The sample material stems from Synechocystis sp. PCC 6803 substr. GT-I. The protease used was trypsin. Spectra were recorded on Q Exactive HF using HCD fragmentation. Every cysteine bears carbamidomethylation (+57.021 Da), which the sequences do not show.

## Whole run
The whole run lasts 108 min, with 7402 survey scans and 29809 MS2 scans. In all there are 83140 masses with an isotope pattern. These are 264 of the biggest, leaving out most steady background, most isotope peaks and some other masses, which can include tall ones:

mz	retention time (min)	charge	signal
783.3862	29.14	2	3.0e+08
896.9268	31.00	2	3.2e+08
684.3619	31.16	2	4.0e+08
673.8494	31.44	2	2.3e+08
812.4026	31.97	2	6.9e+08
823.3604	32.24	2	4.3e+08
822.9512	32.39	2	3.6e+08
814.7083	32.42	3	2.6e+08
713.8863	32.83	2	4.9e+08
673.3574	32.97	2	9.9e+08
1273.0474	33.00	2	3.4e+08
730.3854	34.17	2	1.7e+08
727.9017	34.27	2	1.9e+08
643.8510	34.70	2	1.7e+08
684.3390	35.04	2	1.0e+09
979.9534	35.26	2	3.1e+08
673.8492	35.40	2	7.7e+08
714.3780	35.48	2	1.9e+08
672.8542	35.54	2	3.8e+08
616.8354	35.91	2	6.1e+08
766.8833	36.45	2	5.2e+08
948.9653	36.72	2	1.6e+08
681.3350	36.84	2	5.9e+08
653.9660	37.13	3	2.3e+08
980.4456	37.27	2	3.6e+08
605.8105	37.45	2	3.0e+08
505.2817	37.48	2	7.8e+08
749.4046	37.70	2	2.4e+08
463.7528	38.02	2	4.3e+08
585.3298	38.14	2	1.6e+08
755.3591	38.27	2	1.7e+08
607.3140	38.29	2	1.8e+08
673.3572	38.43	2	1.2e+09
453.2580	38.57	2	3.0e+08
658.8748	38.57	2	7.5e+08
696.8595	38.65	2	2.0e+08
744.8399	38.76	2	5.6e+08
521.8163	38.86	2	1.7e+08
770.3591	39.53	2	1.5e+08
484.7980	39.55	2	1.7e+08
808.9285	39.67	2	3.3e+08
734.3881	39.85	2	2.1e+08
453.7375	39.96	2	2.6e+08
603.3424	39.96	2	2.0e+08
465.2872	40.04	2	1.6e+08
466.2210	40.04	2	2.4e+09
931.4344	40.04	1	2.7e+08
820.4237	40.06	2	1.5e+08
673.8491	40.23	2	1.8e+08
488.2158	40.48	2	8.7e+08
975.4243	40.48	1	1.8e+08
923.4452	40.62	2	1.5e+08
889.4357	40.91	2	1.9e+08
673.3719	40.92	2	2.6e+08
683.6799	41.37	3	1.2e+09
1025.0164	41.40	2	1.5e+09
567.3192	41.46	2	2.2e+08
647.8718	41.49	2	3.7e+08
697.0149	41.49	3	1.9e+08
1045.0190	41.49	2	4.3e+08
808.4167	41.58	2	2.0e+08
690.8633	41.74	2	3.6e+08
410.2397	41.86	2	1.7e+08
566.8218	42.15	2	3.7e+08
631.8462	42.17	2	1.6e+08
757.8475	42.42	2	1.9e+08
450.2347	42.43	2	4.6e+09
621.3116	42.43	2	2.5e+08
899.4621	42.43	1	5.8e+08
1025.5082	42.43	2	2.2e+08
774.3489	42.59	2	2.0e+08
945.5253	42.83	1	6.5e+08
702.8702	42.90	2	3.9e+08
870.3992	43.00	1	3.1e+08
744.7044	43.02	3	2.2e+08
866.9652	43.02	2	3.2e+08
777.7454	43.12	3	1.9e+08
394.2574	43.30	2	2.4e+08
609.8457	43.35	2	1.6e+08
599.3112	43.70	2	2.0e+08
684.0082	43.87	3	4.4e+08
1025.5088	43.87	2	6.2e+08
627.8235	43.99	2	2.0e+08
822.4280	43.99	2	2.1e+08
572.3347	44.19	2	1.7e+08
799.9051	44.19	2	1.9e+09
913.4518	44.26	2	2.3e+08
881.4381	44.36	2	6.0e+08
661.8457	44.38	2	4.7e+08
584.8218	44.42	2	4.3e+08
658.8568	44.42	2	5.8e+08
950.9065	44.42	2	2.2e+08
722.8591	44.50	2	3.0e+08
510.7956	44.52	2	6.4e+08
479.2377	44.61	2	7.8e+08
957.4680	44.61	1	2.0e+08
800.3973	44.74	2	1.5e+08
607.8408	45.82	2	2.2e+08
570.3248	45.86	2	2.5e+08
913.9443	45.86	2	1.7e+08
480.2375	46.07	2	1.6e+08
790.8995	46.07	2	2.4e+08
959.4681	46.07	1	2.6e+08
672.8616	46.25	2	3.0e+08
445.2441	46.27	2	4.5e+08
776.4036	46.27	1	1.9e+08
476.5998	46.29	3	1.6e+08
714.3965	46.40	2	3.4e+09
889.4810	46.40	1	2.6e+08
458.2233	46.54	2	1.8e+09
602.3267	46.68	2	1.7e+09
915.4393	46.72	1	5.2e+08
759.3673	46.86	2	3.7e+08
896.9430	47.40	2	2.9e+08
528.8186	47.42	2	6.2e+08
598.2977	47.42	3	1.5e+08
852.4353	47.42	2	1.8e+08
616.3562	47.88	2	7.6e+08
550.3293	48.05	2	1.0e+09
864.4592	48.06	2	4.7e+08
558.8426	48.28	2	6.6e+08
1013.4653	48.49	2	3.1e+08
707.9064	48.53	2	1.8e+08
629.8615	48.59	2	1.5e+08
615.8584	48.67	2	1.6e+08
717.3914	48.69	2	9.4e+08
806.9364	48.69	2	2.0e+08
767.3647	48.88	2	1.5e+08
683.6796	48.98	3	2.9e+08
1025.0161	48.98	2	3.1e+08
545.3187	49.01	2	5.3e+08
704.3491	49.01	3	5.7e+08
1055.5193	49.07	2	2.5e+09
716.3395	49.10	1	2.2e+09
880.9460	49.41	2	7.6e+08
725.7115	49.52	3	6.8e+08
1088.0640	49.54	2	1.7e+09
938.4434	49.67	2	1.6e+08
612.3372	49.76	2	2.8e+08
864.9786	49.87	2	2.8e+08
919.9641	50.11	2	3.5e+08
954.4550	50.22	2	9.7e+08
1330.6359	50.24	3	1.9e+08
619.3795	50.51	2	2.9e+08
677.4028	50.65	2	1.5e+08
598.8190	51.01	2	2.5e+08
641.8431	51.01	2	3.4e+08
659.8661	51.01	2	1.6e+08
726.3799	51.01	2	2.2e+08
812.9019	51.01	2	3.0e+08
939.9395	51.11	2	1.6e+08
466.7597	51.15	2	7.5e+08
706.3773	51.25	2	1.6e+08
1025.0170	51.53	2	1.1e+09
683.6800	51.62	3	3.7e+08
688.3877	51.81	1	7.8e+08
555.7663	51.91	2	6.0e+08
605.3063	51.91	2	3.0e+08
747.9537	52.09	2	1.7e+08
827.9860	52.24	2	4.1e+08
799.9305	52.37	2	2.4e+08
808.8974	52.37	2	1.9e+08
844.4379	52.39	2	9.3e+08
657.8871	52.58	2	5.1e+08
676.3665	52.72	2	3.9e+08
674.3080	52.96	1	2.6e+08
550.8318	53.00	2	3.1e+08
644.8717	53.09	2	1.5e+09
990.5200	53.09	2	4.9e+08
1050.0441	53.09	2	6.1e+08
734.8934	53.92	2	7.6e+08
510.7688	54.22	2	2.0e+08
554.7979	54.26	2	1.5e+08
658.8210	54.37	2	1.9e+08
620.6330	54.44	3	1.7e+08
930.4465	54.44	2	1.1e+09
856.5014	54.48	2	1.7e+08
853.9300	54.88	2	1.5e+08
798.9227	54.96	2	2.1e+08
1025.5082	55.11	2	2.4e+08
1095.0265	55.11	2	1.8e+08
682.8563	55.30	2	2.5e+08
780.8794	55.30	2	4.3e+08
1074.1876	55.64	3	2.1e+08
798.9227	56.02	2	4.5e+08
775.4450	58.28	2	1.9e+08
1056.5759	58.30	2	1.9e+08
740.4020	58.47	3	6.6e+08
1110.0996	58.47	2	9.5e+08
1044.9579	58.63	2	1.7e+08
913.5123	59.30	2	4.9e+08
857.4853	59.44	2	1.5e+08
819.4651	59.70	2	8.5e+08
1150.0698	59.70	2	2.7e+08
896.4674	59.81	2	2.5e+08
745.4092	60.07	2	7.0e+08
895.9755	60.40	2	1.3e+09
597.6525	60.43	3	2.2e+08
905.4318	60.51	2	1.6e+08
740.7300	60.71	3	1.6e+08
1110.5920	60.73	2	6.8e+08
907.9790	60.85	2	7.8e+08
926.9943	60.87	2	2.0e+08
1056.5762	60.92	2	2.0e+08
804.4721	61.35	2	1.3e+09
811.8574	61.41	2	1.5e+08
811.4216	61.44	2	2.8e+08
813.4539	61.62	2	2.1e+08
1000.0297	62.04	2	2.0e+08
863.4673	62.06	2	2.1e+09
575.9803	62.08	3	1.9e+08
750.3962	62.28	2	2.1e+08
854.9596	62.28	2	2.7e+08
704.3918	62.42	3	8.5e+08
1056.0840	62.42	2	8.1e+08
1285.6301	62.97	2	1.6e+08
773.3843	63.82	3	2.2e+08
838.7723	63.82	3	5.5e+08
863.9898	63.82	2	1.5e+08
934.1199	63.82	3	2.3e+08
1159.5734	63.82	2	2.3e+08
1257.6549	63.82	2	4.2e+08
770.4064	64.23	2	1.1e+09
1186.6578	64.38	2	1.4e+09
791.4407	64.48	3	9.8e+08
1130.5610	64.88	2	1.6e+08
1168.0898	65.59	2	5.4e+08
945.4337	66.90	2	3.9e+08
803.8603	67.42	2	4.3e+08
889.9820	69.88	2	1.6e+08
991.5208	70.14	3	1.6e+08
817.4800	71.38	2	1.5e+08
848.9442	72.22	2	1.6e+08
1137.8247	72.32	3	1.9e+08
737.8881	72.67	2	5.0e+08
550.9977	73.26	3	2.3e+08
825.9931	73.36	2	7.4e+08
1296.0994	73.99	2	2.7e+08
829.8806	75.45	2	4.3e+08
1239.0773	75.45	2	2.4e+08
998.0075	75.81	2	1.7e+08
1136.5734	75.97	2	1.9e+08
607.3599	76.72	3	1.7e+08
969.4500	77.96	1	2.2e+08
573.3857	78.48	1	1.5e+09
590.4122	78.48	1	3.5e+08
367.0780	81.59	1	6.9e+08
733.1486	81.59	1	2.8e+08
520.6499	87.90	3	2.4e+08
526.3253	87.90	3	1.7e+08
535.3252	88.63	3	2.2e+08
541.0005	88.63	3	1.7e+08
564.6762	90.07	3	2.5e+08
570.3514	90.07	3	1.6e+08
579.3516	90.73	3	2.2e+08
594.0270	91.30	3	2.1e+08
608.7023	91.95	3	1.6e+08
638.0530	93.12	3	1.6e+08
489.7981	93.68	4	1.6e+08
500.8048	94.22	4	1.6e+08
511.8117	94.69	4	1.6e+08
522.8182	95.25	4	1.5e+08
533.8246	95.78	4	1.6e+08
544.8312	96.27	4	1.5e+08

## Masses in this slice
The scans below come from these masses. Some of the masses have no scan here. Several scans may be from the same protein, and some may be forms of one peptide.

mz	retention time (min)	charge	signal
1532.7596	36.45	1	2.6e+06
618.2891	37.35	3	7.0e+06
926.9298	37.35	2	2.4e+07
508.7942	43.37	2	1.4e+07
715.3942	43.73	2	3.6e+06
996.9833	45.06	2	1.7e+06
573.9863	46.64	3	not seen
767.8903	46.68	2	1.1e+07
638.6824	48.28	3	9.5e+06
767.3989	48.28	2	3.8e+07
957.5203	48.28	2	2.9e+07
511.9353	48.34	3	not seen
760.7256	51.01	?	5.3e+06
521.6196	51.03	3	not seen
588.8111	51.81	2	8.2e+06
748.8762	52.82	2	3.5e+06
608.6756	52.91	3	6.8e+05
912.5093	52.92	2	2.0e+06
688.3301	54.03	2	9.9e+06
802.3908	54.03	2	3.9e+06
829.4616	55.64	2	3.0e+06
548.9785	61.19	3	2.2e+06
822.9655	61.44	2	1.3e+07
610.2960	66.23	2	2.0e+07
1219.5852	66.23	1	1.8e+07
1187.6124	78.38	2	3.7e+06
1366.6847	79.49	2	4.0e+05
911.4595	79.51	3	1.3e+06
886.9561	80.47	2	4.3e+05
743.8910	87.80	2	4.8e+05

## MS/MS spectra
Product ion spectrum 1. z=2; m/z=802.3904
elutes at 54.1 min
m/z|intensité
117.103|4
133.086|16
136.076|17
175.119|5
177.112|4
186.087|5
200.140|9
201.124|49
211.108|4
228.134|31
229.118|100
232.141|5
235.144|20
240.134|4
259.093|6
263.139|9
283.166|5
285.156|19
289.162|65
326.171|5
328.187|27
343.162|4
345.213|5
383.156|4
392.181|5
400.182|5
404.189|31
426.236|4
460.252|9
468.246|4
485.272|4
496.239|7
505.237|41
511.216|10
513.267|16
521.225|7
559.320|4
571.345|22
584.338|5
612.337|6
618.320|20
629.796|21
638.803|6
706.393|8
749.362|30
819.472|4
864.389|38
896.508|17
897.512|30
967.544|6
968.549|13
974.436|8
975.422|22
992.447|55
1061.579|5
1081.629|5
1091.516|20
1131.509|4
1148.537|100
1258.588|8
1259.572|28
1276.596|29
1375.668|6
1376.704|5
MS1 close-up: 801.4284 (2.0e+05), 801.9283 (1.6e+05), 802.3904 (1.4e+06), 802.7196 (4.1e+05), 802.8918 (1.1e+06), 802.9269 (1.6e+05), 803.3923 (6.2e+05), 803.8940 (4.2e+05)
Possible identities:
1. DLVQGVQDMITN[Deamidated]GGR, probability 0.99
Labelled peaks:
y1+	175.119
QG internal	186.087
VQ-CO internal	200.140
a2+	201.124
b2-H2O+	211.108
VQ internal	228.134
b2+	229.118
y2+	232.141
VQG internal	285.156
y3+	289.162
b3+	328.187
VQD internal	343.162
GVQD internal	400.182
y4+	404.189
a5+	485.272
b5-NH3+	496.239
y5+	505.237
b5+	513.267
a6+	584.338
b6+	612.337
y6+	618.320
y12-H2O++	629.796
y12++	638.803
y7+	749.362
y8+	864.389
y9-H2O+	974.436
y9-NH3+	975.422
y9+	992.447
y10+	1091.516
y11-NH3+	1131.509
y11+	1148.537
y12-H2O+	1258.588
y12-NH3+	1259.572
y12+	1276.596
y13+	1375.668

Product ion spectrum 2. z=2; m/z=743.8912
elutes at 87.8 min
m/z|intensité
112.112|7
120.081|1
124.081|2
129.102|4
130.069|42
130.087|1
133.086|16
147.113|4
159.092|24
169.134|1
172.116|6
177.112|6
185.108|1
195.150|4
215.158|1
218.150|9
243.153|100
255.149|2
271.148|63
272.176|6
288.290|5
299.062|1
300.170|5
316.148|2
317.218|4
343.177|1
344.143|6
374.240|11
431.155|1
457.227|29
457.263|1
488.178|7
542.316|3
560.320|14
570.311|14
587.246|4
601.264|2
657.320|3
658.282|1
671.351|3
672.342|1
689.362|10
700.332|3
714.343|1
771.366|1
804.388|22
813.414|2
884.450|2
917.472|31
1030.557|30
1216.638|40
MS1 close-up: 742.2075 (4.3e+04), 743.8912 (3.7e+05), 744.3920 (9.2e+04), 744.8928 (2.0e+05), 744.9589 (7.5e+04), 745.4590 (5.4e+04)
Possible identities:
1. [Delta:H(2)C(2)]-LMWLIDEWGVAK, probability 0.85
Labelled peaks:
a1+	112.112
y1-H2O+	129.102
y1-NH3+	130.087
y1+	147.113
imm. W	159.092
y2+	218.150
a2+	243.153
b2+	271.148
WL-CO internal	272.176
WL internal	300.170
y3+	317.218
WGV internal	343.177
y4+	374.240
DEW internal	431.155
b3+	457.227
DEWG internal	488.178
a4+	542.316
y5+	560.320
b4+	570.311
y6-H2O+	671.351
y6-NH3+	672.342
y6+	689.362
y7+	804.388
y8+	917.472
y9+	1030.557
y10+	1216.638

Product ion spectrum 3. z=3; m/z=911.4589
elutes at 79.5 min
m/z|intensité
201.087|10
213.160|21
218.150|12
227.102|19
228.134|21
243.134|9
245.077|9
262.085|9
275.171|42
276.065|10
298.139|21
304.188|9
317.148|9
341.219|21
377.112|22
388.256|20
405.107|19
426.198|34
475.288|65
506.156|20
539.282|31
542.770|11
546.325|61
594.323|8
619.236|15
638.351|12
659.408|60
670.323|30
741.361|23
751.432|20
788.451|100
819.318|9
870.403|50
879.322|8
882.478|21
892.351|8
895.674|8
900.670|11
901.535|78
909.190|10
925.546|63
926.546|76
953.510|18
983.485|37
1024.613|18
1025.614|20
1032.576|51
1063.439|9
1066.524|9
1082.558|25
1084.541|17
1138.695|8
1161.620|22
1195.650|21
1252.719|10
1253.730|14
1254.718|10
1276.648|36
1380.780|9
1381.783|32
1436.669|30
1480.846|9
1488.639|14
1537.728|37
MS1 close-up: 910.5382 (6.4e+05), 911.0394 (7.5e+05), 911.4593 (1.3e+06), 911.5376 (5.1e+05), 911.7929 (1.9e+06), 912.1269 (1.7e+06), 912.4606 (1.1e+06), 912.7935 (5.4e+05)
Possible identities:
1. LVPEAQLMAEITCDEMLELASLGAK, probability 0.99
Labelled peaks:
EA internal	201.087
b2+	213.160
y2+	218.150
PE internal	227.102
EI internal	243.134
DE internal	245.077
TC internal	262.085
y3+	275.171
CD internal	276.065
PEA internal	298.139
TCD internal	377.112
y4+	388.256
CDE internal	405.107
PEAQ internal	426.198
y5+	475.288
TCDE internal	506.156
PEAQL internal	539.282
y6+	546.325
b6+	638.351
y7+	659.408
PEAQLM internal	670.323
b7+	751.432
y8+	788.451
b8+	882.478
y9+	901.535
b9+	953.510
y10+	1032.576
b10+	1082.558
y11+	1161.620
b11+	1195.650
y12+	1276.648
y13+	1436.669
y14+	1537.728

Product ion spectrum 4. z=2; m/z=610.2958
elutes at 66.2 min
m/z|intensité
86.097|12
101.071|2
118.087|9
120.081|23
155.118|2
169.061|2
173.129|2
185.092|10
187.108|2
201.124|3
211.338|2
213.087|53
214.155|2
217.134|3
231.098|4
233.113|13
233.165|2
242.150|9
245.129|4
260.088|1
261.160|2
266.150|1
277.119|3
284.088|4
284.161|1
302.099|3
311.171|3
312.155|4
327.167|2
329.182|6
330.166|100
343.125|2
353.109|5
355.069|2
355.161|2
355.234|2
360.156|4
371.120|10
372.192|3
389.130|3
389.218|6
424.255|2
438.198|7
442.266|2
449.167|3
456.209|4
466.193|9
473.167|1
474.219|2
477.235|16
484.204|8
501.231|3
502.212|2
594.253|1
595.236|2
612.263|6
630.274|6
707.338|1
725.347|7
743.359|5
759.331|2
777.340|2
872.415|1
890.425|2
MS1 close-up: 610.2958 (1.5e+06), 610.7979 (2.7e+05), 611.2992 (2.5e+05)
Possible identities:
1. EGDSIQLFPDV, probability 0.99
Labelled peaks:
imm. L/I	86.097
imm. Q	101.071
y1+	118.087
imm. F	120.081
b2-H2O+	169.061
SI-CO internal	173.129
PD-CO internal	185.092
SI internal	201.124
PD internal	213.087
IQ-CO internal	214.155
FP-CO internal	217.134
y2+	233.113
LF-CO internal	233.165
IQ internal	242.150
FP internal	245.129
GDS internal	260.088
LF internal	261.160
b3-H2O+	284.088
b3+	302.099
SIQ-H2O internal	311.171
y3-H2O+	312.155
SIQ internal	329.182
y3+	330.166
IQL internal	355.234
FPD internal	360.156
b4-H2O+	371.120
b4+	389.130
QLF internal	389.218
SIQL internal	442.266
a5+	474.219
y4+	477.235
b5-H2O+	484.204
b5+	502.212
b6-H2O+	612.263
b6+	630.274
b7-H2O+	725.347
b7+	743.359
b8-H2O+	872.415
b8+	890.425

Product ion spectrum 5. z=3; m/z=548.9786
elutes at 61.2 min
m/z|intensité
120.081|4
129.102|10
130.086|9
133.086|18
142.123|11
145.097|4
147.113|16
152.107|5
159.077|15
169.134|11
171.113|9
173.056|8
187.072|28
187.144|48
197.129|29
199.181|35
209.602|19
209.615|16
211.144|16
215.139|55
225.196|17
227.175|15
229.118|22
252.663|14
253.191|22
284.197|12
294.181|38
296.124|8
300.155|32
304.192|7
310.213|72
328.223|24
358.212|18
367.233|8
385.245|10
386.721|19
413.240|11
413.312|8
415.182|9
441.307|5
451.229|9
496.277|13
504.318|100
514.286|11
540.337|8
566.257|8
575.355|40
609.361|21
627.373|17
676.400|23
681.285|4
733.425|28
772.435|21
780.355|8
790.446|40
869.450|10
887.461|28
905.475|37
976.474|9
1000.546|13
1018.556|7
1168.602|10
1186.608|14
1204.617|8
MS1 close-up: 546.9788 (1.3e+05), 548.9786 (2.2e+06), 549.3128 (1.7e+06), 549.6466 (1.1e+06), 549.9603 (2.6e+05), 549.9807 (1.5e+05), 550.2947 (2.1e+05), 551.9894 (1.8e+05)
Possible identities:
1. LTLIGELDGGTAPLFK, probability 0.99
Labelled peaks:
imm. F	120.081
y1-H2O+	129.102
y1-NH3+	130.086
y1+	147.113
GT internal	159.077
IG internal	171.113
DG internal	173.056
GE internal	187.072
a2+	187.144
b2-H2O+	197.129
LI-CO internal	199.181
PL internal	211.144
b2+	215.139
LI internal	227.175
LD internal	229.118
y4++	252.663
LIG internal	284.197
y2+	294.181
IGE internal	300.155
b3-H2O+	310.213
b3+	328.223
y7-H2O++	358.212
TLIG internal	385.245
y8-H2O++	386.721
LIGE internal	413.240
a4+	413.312
GELD internal	415.182
b4+	441.307
y4+	504.318
y5+	575.355
b6-H2O+	609.361
b6+	627.373
y6+	676.400
y7+	733.425
y8-H2O+	772.435
y8+	790.446
y9-H2O+	887.461
y9+	905.475
y10-H2O+	1000.546
y10+	1018.556
y12-H2O+	1186.608
y12+	1204.617

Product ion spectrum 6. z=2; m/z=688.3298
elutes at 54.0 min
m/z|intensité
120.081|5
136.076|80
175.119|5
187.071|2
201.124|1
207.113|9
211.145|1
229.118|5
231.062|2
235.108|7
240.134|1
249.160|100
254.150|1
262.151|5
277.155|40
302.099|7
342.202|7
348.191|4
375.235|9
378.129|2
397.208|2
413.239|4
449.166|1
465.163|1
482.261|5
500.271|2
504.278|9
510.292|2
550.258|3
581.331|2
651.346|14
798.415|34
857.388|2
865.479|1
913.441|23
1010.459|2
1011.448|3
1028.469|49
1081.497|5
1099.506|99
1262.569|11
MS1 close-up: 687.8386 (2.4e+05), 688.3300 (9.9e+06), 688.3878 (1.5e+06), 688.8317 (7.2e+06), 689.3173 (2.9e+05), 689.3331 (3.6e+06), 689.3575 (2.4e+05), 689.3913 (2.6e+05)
Possible identities:
1. LYAN[Deamidated]DFFELSR, probability 0.99
Labelled peaks:
imm. F	120.081
imm. Y	136.076
y1+	175.119
AN[Deamidated] internal	187.071
LS internal	201.124
YA-CO internal	207.113
N[Deamidated]D internal	231.062
YA internal	235.108
a2+	249.160
y2+	262.151
b2+	277.155
AN[Deamidated]D internal	302.099
b3+	348.191
y3+	375.235
N[Deamidated]DF internal	378.129
AN[Deamidated]DF internal	449.166
YAN[Deamidated]D internal	465.163
y4+	504.278
y9++	550.258
y5+	651.346
y6+	798.415
y7+	913.441
y8-H2O+	1010.459
y8-NH3+	1011.448
y8+	1028.469
y9-H2O+	1081.497
y9+	1099.506
y10+	1262.569

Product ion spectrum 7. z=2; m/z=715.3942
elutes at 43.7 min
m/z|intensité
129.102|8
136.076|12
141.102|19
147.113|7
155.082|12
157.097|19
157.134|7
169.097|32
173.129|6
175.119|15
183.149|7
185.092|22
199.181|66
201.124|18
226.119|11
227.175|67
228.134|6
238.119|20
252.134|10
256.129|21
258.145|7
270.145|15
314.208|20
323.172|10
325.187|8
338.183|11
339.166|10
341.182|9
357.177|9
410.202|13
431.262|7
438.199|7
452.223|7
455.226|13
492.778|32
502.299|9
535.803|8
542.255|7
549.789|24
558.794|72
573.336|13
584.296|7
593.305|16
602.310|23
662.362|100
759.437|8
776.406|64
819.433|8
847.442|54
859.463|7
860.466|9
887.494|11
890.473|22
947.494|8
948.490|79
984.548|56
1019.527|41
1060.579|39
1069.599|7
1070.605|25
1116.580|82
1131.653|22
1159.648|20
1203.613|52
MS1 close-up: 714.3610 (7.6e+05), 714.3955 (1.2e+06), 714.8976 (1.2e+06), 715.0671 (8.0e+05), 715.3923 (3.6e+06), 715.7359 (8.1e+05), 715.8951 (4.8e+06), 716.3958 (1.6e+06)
Possible identities:
1. LLSPATANPLNYR, probability 0.99
Labelled peaks:
imm. Y	136.076
PA-CO internal	141.102
SP-CO internal	157.097
PA internal	169.097
LS-CO internal	173.129
y1+	175.119
SP internal	185.092
a2+	199.181
LS internal	201.124
b2+	227.175
LN internal	228.134
SPA-H2O internal	238.119
PAT-H2O internal	252.134
SPA internal	256.129
PAT internal	270.145
b3+	314.208
NPL internal	325.187
y2+	338.183
PATA internal	341.182
SPAT internal	357.177
y3+	452.223
PATAN internal	455.226
y10-H2O++	549.789
y10++	558.794
y11-H2O++	593.305
y11++	602.310
y5+	662.362
y6+	776.406
y7+	847.442
y8+	948.490
y9+	1019.527
y10+	1116.580
y11+	1203.613

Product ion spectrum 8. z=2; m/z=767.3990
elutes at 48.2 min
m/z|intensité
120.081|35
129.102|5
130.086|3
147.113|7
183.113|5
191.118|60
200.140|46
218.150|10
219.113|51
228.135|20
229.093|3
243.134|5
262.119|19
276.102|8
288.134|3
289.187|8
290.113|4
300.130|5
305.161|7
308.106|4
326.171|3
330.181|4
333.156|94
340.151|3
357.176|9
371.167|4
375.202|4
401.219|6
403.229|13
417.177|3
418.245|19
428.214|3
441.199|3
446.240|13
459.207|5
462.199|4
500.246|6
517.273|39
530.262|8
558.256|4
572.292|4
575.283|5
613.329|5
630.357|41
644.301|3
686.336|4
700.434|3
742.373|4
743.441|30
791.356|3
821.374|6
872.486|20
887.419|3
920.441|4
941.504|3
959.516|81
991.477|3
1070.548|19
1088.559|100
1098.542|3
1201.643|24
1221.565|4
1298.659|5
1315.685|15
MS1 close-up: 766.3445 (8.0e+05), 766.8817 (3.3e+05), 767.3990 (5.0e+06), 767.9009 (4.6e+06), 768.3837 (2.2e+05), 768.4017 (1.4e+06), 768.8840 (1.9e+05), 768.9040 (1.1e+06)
Possible identities:
1. AFNIESEIINNAAK, probability 0.99
Labelled peaks:
imm. F	120.081
y1-H2O+	129.102
y1-NH3+	130.086
y1+	147.113
a2+	191.118
y2-H2O+	200.140
y2+	218.150
b2+	219.113
NI internal	228.135
NN internal	229.093
IE internal	243.134
FN internal	262.119
y3+	289.187
NNA internal	300.130
a3+	305.161
b3+	333.156
NIE internal	357.176
NNAA internal	371.167
FNI internal	375.202
y4+	403.229
a4+	418.245
b4+	446.240
IESE internal	459.207
y5-NH3+	500.246
y5+	517.273
b5-NH3+	558.256
b5+	575.283
y6-NH3+	613.329
y6+	630.357
b6-H2O+	644.301
y7+	743.441
b7+	791.356
y8+	872.486
b8-NH3+	887.419
y9-H2O+	941.504
y9+	959.516
y10-H2O+	1070.548
y10+	1088.559
y11+	1201.643
y12+	1315.685

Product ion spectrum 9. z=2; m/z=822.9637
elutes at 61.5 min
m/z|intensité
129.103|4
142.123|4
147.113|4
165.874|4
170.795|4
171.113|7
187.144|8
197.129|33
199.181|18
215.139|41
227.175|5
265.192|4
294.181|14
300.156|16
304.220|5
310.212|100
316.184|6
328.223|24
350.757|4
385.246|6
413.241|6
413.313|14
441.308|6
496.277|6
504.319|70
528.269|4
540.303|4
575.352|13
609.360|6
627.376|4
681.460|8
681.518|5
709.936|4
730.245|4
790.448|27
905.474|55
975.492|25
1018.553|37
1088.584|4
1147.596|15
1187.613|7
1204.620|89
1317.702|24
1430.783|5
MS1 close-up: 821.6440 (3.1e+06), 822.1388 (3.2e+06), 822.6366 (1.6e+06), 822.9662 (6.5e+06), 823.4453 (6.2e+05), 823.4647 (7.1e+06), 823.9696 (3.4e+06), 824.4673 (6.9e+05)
Same neutral mass as scan 5, in a different charge state and at about the same time. The peaks in common include scan 5's y1+, y2+, y4+, y5+, y8+, y9+, y10+ and y12+.
Possible identities:
1. LTLIGELDGGTAPLFK, probability 0.99
Labelled peaks:
y1-H2O+	129.103
y1+	147.113
IG internal	171.113
a2+	187.144
b2-H2O+	197.129
LI-CO internal	199.181
b2+	215.139
LI internal	227.175
y2+	294.181
IGE internal	300.156
b3-H2O+	310.212
b3+	328.223
TLIG internal	385.246
LIGE internal	413.241
a4+	413.313
b4+	441.308
y4+	504.319
y5+	575.352
b6-H2O+	609.360
b6+	627.376
y8+	790.448
y9+	905.474
y10+	1018.553
y11+	1147.596
y12+	1204.620
y13+	1317.702
y14+	1430.783

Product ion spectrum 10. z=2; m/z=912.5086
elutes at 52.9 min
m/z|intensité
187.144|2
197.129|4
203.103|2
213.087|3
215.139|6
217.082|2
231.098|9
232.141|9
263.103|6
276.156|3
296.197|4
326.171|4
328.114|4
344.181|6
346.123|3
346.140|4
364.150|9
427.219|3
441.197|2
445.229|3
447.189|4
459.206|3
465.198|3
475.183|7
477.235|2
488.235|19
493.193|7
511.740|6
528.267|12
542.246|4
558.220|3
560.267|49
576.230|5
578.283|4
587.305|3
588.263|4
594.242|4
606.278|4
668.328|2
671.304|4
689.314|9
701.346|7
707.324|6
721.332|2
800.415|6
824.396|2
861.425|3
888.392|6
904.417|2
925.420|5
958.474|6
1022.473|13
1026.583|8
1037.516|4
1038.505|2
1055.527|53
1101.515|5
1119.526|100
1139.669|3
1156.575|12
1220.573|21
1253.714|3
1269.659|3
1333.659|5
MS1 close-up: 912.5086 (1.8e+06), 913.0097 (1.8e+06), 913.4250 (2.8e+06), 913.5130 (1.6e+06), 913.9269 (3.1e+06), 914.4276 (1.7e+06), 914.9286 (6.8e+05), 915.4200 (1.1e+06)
Possible identities:
1. LTVEQNLILVNVPDEK, probability 0.90
Labelled peaks:
a2+	187.144
b2-H2O+	197.129
b2+	215.139
y2+	276.156
b3-H2O+	296.197
y4+	488.235
y5+	587.305
b6-NH3+	668.328
y6+	701.346
y7+	800.415
y9+	1026.583
y10+	1139.669
y11+	1253.714
Looks chimeric with: FDTELTPPGFNLM[Oxidation]DGR [z=2] - y2+ 232.141, b2+ 263.103, b3+ 364.150, b4+ 493.193, b5+ 606.278, b6+ 707.324, y6+ 721.332, y8+ 925.420, y9+ 1022.473, y10+ 1119.526, y11+ 1220.573, y12+ 1333.659

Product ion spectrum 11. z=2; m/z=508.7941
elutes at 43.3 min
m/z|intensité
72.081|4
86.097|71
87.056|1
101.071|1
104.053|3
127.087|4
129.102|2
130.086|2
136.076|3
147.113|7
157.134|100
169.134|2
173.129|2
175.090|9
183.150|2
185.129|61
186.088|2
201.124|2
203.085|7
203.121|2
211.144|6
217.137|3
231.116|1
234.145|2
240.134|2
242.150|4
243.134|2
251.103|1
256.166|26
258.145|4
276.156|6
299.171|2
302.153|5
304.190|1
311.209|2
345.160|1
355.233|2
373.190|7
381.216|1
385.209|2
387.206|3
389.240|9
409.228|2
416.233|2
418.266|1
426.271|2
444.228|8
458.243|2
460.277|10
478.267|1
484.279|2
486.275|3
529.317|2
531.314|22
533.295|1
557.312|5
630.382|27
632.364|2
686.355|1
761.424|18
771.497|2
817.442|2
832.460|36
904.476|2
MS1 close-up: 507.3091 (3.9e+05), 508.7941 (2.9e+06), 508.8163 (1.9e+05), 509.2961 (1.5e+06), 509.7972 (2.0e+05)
Possible identities:
1. ALAMVAALEK, probability 0.99
Labelled peaks:
imm. V	72.081
imm. L/I	86.097
imm. M	104.053
y1-H2O+	129.102
y1-NH3+	130.086
y1+	147.113
a2+	157.134
AM-CO internal	175.090
b2+	185.129
AM internal	203.085
MV-CO internal	203.121
MV internal	231.116
VAA internal	242.150
LE internal	243.134
b3+	256.166
y2-H2O+	258.145
y2+	276.156
AMV internal	302.153
VAAL internal	355.233
AMVA internal	373.190
y7++	381.216
AALE internal	385.209
b4+	387.206
y3+	389.240
y4+	460.277
b5+	486.275
a6+	529.317
y5+	531.314
b6+	557.312
y6+	630.382
y7+	761.424
y8+	832.460

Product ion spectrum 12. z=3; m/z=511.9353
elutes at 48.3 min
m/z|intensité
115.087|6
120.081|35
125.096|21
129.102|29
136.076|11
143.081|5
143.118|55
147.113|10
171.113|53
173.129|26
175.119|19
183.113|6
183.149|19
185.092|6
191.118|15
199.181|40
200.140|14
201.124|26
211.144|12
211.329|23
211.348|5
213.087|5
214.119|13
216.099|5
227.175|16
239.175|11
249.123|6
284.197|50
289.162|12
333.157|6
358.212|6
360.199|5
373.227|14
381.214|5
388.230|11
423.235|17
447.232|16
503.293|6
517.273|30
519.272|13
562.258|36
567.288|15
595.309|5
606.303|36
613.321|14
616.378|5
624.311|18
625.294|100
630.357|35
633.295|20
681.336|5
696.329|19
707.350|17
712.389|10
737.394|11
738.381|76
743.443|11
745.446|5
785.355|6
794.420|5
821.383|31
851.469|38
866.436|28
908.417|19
Same neutral mass as scan 8, in a different charge state and at about the same time. The peaks in common include scan 8's b3+, y1+, y5+, y6+ and y7+.
Possible identities:
1. AFNIESEIINNAAK, probability 0.90
Labelled peaks:
imm. F	120.081
y1-H2O+	129.102
y1+	147.113
a2+	191.118
y2-H2O+	200.140
y2-NH3+	201.124
b3+	333.157
y5+	517.273
y6+	630.357
y7+	743.443

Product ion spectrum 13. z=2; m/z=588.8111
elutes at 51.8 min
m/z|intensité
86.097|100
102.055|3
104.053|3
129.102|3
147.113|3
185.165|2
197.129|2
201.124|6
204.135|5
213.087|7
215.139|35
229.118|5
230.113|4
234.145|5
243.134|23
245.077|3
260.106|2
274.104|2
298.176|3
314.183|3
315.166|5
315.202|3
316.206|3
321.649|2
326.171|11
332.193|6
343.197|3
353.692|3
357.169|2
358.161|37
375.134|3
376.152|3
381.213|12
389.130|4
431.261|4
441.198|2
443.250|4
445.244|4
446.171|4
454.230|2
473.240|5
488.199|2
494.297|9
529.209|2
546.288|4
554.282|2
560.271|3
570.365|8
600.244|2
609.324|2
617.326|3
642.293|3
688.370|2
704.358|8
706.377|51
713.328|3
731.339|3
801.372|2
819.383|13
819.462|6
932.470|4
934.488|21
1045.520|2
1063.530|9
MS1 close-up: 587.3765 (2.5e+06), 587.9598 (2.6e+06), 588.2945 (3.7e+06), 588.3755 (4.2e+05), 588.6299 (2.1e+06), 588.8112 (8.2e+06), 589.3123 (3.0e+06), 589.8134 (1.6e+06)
Possible identities:
1. IEDIPDIFSK, probability 0.99
Labelled peaks:
imm. L/I	86.097
imm. E	102.055
y1-H2O+	129.102
y1+	147.113
DI-CO internal	201.124
PD internal	213.087
a2+	215.139
DI internal	229.118
y2+	234.145
b2+	243.134
ED internal	245.077
DIP internal	326.171
y6++	353.692
b3+	358.161
y3+	381.213
DIPD internal	441.198
PDIF internal	473.240
y4+	494.297
PDIFS internal	560.271
y5+	609.324
y6-H2O+	688.370
y6+	706.377
y7+	819.462
y8+	934.488
y9-H2O+	1045.520
y9+	1063.530

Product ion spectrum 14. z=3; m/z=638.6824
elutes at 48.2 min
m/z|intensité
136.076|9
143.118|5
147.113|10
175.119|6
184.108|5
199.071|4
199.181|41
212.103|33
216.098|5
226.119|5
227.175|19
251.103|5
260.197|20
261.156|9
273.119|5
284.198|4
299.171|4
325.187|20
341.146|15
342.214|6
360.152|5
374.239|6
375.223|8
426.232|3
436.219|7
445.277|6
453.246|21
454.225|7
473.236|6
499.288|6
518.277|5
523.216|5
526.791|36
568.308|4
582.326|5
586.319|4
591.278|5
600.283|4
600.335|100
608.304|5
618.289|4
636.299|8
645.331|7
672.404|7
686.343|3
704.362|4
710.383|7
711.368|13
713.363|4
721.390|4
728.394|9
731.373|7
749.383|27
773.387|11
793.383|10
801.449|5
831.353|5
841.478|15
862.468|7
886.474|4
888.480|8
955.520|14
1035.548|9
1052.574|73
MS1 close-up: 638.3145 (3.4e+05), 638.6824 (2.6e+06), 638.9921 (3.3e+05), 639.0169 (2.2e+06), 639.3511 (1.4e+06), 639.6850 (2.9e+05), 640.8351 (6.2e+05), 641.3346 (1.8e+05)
Possible identities:
1. LIYSSQGIPNLQPQDLK, probability 0.99
Labelled peaks:
imm. Y	136.076
y1+	147.113
PN-CO internal	184.108
a2+	199.181
PN internal	212.103
SQ internal	216.098
QP internal	226.119
b2+	227.175
YS internal	251.103
y2+	260.197
SQG internal	273.119
QGI internal	299.171
IPN internal	325.187
PQD internal	341.146
SSQG internal	360.152
y3+	375.223
PNLQ internal	453.246
y9-NH3++	518.277
y9++	526.791
y5-H2O+	582.326
y5+	600.335
y6-H2O+	710.383
y6-NH3+	711.368
a7+	721.390
y6+	728.394
b7-H2O+	731.373
b7+	749.383
y7+	841.478
b8+	862.468
y8+	955.520
y9-NH3+	1035.548
y9+	1052.574

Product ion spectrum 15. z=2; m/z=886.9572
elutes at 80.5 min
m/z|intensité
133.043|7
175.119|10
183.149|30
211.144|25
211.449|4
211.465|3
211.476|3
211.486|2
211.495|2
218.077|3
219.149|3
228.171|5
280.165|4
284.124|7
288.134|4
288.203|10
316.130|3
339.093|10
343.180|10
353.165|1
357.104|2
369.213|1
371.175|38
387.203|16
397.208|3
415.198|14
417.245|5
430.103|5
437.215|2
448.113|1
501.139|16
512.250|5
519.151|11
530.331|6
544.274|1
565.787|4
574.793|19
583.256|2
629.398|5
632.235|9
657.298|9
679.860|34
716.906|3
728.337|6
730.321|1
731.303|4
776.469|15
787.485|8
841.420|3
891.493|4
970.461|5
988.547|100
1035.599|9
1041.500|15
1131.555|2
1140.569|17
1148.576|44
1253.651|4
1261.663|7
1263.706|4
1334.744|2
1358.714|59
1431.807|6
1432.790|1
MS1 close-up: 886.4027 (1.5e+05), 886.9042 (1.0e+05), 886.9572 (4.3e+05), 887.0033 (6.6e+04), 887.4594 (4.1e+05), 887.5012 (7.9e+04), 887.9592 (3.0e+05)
Possible identities:
1. [Gln->pyro-Glu]-QGFVPLCPDFVIELR, probability 0.99
Labelled peaks:
imm. C(cam)	133.043
y1+	175.119
PL-CO internal	183.149
PL internal	211.144
a3+	288.134
y2+	288.203
b3+	316.130
PLC internal	371.175
a4+	387.203
b4+	415.198
y3+	417.245
b5+	512.250
y4+	530.331
y9-H2O++	565.787
y9++	574.793
PLCPD internal	583.256
y5+	629.398
y11++	679.860
PLCPDF internal	730.321
y6+	776.469
y7+	891.493
y8+	988.547
y9-NH3+	1131.555
y9+	1148.576
y10+	1261.663
y11+	1358.714

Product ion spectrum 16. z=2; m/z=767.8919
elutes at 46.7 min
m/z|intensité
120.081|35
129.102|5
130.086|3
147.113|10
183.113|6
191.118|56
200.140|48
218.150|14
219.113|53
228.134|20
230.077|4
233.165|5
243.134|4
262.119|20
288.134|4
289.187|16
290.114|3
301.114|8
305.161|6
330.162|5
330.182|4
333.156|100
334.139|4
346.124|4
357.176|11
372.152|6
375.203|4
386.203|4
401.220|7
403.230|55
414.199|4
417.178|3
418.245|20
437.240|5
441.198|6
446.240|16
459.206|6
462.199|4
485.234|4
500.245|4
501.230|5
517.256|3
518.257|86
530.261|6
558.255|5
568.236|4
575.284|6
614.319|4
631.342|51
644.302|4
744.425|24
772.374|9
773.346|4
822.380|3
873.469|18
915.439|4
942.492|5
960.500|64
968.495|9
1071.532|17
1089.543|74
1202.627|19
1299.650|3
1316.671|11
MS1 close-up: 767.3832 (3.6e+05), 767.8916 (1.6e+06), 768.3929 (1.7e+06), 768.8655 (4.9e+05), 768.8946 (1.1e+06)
Against scan 12, the neutral mass is about 0.99 Da heavier. The peaks in common include that scan's b3+ and y1+. Shifted by that mass: that scan's y5+ to 518.257, y6+ to 631.342, y7+ to 744.425.
Possible identities:
1. AFNIESEIIN[Deamidated]NAAK, probability 0.95
Labelled peaks:
imm. F	120.081
y1-H2O+	129.102
y1-NH3+	130.086
y1+	147.113
a2+	191.118
y2-H2O+	200.140
y2+	218.150
b2+	219.113
NI internal	228.134
N[Deamidated]N internal	230.077
IE internal	243.134
FN internal	262.119
y3+	289.187
N[Deamidated]NA internal	301.114
a3+	305.161
b3+	333.156
ESE internal	346.124
NIE internal	357.176
N[Deamidated]NAA internal	372.152
FNI internal	375.203
y4-NH3+	386.203
y4+	403.230
IN[Deamidated]NA internal	414.199
a4+	418.245
y8++	437.240
b4+	446.240
IESE internal	459.206
y5-NH3+	501.230
y5+	518.257
b5-NH3+	558.255
b5+	575.284
y6-NH3+	614.319
y6+	631.342
b6-H2O+	644.302
y7+	744.425
b7-H2O+	773.346
y8+	873.469
y9-H2O+	942.492
y9+	960.500
y10-H2O+	1071.532
y10+	1089.543
y11+	1202.627
y12-NH3+	1299.650
y12+	1316.671

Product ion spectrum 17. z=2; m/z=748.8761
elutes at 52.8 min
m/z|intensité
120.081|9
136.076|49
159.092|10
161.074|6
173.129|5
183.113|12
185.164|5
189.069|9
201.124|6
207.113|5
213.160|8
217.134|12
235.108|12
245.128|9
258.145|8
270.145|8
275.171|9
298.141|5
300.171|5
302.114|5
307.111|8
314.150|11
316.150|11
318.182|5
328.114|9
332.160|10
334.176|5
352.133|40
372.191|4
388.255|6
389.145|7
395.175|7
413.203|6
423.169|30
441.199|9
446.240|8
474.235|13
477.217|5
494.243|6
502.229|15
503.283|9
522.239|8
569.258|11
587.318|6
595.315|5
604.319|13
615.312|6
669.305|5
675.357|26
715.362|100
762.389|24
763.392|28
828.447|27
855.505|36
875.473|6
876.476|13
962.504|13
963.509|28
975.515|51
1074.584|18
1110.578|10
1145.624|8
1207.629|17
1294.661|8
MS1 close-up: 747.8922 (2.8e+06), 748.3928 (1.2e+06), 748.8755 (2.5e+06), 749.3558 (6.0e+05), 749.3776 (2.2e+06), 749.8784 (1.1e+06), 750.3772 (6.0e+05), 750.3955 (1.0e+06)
Possible identities:
1. GMYAVFIPDDIQK, probability 0.99
Labelled peaks:
imm. F	120.081
imm. Y	136.076
a2+	161.074
b2+	189.069
YA-CO internal	207.113
YA internal	235.108
y2-NH3+	258.145
y2+	275.171
AVF internal	318.182
PDD internal	328.114
YAV internal	334.176
b3+	352.133
y3+	388.255
a4+	395.175
b4+	423.169
IPDD internal	441.199
a5+	494.243
y4+	503.283
b5+	522.239
PDDIQ internal	569.258
b6+	669.305
y6+	715.362
y7+	828.447
y8+	975.515
y9+	1074.584
y10+	1145.624
Looks chimeric with: VTSPFSLSPFGQAR [z=2] - b2+ 201.124, y6+ 675.357, y7+ 762.389, y8+ 875.473, y9+ 962.504

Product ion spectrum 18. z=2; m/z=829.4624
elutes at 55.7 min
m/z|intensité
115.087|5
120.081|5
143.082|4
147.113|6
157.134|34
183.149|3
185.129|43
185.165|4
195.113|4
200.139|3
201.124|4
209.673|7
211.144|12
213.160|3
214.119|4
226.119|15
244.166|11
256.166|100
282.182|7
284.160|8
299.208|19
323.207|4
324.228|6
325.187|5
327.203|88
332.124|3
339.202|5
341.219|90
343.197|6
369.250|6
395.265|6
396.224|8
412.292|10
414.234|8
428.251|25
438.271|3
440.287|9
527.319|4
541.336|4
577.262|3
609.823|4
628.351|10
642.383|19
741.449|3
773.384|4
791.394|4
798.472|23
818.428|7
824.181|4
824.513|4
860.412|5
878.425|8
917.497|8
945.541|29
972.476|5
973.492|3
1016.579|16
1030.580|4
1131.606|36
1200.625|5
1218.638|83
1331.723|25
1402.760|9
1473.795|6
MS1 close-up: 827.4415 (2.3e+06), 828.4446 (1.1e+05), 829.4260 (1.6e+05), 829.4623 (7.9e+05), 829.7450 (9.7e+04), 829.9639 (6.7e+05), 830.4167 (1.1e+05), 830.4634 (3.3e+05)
Possible identities:
1. AIAALSN[Deamidated]AFGVTLSPPK, probability 0.99
Labelled peaks:
AA-CO internal	115.087
imm. F	120.081
AA internal	143.082
y1+	147.113
a2+	157.134
b2+	185.129
PP internal	195.113
LS internal	201.124
y2+	244.166
b3+	256.166
a4+	299.208
y3-H2O+	323.207
b4+	327.203
y3+	341.219
AALS internal	343.197
IAAL internal	369.250
a5+	412.292
y4+	428.251
b5+	440.287
b6+	527.319
y5+	541.336
y12++	609.823
y6+	642.383
y7+	741.449
y8+	798.472
y9+	945.541
y10+	1016.579
y11+	1131.606
y12-H2O+	1200.625
y12+	1218.638
y13+	1331.723
y14+	1402.760
y15+	1473.795

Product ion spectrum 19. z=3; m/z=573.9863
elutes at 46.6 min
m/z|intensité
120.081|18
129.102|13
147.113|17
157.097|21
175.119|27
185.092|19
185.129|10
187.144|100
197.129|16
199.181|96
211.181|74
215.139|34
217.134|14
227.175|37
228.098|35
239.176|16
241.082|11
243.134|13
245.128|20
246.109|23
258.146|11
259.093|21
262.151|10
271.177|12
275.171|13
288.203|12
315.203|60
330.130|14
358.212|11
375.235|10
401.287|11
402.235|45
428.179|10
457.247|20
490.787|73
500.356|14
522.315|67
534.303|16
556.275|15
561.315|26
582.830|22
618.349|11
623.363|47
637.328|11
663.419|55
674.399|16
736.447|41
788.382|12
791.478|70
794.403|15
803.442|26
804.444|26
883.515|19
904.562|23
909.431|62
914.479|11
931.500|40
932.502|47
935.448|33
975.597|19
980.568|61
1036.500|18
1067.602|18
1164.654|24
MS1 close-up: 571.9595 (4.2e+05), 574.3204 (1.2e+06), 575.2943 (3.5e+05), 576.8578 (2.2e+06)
Possible identities:
1. LLEEAPSPFLTPHLR, probability 0.99
Labelled peaks:
imm. F	120.081
y1+	175.119
a2+	199.181
b2+	227.175
y2-NH3+	271.177
y2+	288.203
EEA internal	330.130
PFL internal	358.212
y8++	490.787
y4+	522.315
y9++	534.303
y10++	582.830
y11++	618.349
y5+	623.363
y6+	736.447
y7+	883.515
y8+	980.568
y9+	1067.602
y10+	1164.654

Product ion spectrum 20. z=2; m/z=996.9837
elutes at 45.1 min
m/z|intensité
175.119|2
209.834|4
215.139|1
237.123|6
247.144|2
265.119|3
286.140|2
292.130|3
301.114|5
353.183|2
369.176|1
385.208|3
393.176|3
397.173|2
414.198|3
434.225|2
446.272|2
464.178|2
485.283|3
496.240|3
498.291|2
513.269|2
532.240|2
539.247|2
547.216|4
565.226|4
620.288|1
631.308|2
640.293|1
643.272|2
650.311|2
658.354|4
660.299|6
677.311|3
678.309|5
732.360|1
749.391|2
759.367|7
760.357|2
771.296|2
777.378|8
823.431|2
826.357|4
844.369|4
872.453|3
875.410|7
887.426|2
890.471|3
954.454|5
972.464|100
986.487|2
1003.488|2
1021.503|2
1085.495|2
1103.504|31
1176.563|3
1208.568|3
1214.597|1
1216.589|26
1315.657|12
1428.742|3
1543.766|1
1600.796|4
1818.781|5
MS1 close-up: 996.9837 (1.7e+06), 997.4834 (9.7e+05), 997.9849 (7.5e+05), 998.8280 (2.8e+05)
Possible identities:
1. TYQGDLVIMPPTGGETGEK, probability 0.99
Labelled peaks:
a2+	237.123
b2+	265.119
GDL internal	286.140
YQ internal	292.130
QGD internal	301.114
PPTG internal	353.183
GDLV internal	385.208
b3+	393.176
QGDL internal	414.198
y4+	434.225
YQGD internal	464.178
PPTGGE internal	539.247
b5-H2O+	547.216
b5+	565.226
y6+	620.288
a6+	650.311
b6-H2O+	660.299
y7+	677.311
b6+	678.309
b7-H2O+	759.367
b7-NH3+	760.357
b7+	777.378
b8-H2O+	872.453
y9+	875.410
y10-H2O+	954.454
y10+	972.464
b9-H2O+	1003.488
b9+	1021.503
y11-H2O+	1085.495
y11+	1103.504
y12+	1216.589
y13+	1315.657
y14+	1428.742
y15+	1543.766
y16+	1600.796

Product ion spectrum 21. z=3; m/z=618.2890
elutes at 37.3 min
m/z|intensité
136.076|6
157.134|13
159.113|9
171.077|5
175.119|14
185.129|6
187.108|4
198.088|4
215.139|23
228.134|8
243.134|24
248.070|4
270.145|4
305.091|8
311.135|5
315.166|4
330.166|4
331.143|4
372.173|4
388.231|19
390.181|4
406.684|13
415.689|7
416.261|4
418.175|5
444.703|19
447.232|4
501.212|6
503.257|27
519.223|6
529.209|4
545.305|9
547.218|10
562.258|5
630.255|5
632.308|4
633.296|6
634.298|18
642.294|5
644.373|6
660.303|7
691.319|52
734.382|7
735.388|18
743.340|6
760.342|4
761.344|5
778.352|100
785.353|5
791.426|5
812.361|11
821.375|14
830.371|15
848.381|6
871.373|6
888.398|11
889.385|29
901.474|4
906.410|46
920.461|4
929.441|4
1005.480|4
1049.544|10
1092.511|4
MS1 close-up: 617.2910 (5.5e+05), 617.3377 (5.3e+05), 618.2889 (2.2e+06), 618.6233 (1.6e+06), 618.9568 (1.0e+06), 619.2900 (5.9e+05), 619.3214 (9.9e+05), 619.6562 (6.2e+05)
Possible identities:
1. LESCGLTSVQSGMDNVR, probability 0.99
Labelled peaks:
SV-CO internal	159.113
y1+	175.119
SV internal	187.108
a2+	215.139
VQ internal	228.134
b2+	243.134
SC internal	248.070
SCG internal	305.091
SVQ internal	315.166
b3+	330.166
CGL internal	331.143
y3+	388.231
SCGL internal	418.175
y8-H2O++	444.703
y4+	503.257
a5+	519.223
b5-H2O+	529.209
b5+	547.218
a6+	632.308
y5+	634.298
b6-H2O+	642.294
b6+	660.303
y6+	691.319
b7-H2O+	743.340
y7-H2O+	760.342
b7+	761.344
y7+	778.352
b8-H2O+	830.371
b8+	848.381
y8-H2O+	888.398
y8-NH3+	889.385
y8+	906.410
b9-H2O+	929.441
y9+	1005.480
y10+	1092.511

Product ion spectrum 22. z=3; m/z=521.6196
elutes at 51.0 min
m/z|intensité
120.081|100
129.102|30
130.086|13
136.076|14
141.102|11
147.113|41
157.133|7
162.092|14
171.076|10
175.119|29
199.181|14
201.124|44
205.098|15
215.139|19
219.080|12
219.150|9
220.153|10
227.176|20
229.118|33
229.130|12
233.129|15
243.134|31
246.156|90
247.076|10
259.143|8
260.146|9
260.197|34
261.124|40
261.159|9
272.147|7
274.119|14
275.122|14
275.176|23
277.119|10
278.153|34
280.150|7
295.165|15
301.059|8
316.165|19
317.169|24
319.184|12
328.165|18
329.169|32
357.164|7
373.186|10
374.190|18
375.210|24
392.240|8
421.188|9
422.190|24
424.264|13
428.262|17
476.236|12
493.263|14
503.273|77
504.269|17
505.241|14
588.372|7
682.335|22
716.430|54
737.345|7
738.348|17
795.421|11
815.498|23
Possible identities:
1. [Gln->pyro-Glu]-QAGLNYVGLHVPVGR, probability 0.55
Labelled peaks:
imm. Y	136.076
y1+	175.119
y4+	428.262

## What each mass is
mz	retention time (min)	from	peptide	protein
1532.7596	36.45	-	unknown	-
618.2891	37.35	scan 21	LESCGLTSVQSGMDNVR	nirA
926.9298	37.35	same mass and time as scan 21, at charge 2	LESCGLTSVQSGMDNVR	nirA
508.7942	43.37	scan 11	ALAMVAALEK	nirA
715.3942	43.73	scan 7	LLSPATANPLNYR	Sll1293 protein (P73174)
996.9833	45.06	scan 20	TYQGDLVIMPPTGGETGEK	Sll0740 protein (Q55992)
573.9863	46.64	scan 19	LLEEAPSPFLTPHLR	accC
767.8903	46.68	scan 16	AFNIESEIIN[Deamidated]NAAK	Anti-sigma factor antagonist (P73609)
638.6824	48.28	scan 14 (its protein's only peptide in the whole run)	LIYSSQGIPNLQPQDLK	Activator of photopigment and puc expression (P74295) (rests on one peptide)
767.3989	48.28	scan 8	AFNIESEIINNAAK	Anti-sigma factor antagonist (P73609)
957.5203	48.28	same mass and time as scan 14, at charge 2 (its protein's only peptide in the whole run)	LIYSSQGIPNLQPQDLK	Activator of photopigment and puc expression (P74295) (rests on one peptide)
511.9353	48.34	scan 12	AFNIESEIINNAAK	Anti-sigma factor antagonist (P73609)
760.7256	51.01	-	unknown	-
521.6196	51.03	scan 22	[Gln->pyro-Glu]-QAGLNYVGLHVPVGR (uncertain)	nirA, if the peptide is right
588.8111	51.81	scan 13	IEDIPDIFSK	nirA
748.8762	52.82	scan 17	GMYAVFIPDDIQK	Sll5034 protein (Q6ZEU6)
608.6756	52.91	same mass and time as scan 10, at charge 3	LTVEQNLILVNVPDEK	nirA
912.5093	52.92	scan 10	LTVEQNLILVNVPDEK	nirA
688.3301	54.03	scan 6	LYAN[Deamidated]DFFELSR	nirA
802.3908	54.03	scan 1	DLVQGVQDMITN[Deamidated]GGR	nirA
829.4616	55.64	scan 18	AIAALSN[Deamidated]AFGVTLSPPK	lysC
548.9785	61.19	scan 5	LTLIGELDGGTAPLFK	Anti-sigma factor antagonist (P73609)
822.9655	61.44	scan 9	LTLIGELDGGTAPLFK	Anti-sigma factor antagonist (P73609)
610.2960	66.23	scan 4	EGDSIQLFPDV	rplW
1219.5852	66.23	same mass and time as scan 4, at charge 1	EGDSIQLFPDV	rplW
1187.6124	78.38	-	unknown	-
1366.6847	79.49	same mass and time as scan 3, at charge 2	LVPEAQLMAEITCDEMLELASLGAK	lysC
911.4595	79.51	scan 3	LVPEAQLMAEITCDEMLELASLGAK	lysC
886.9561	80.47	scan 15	[Gln->pyro-Glu]-QGFVPLCPDFVIELR	Sll0740 protein (Q55992)
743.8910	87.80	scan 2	[Delta:H(2)C(2)]-LMWLIDEWGVAK	nirA

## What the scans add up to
- Scans 1, 2, 6, 10, 11, 13 and 21: 7 peptides of Ferredoxin--nitrite reductase (nirA, Q55366). These scans cover residues 103-129, 149-163, 261-272, 324-334, 346-361 and 405-414 of its 502 residues. Scan 22 may belong here too.
- Scans 3 and 18: 2 peptides of aspartate kinase (lysC, P74569). These scans cover residues 187-211 and 408-424 of its 600 residues.
- Scans 5, 8, 9, 12 and 16: 2 peptides of Anti-sigma factor antagonist (slr1859, P73609). These scans cover residues 2-31 of its 108 residues.
- Scans 15 and 20: 2 peptides of Sll0740 protein (sll0740, Q55992). These scans cover residues 78-96 and 152-166 of its 235 residues.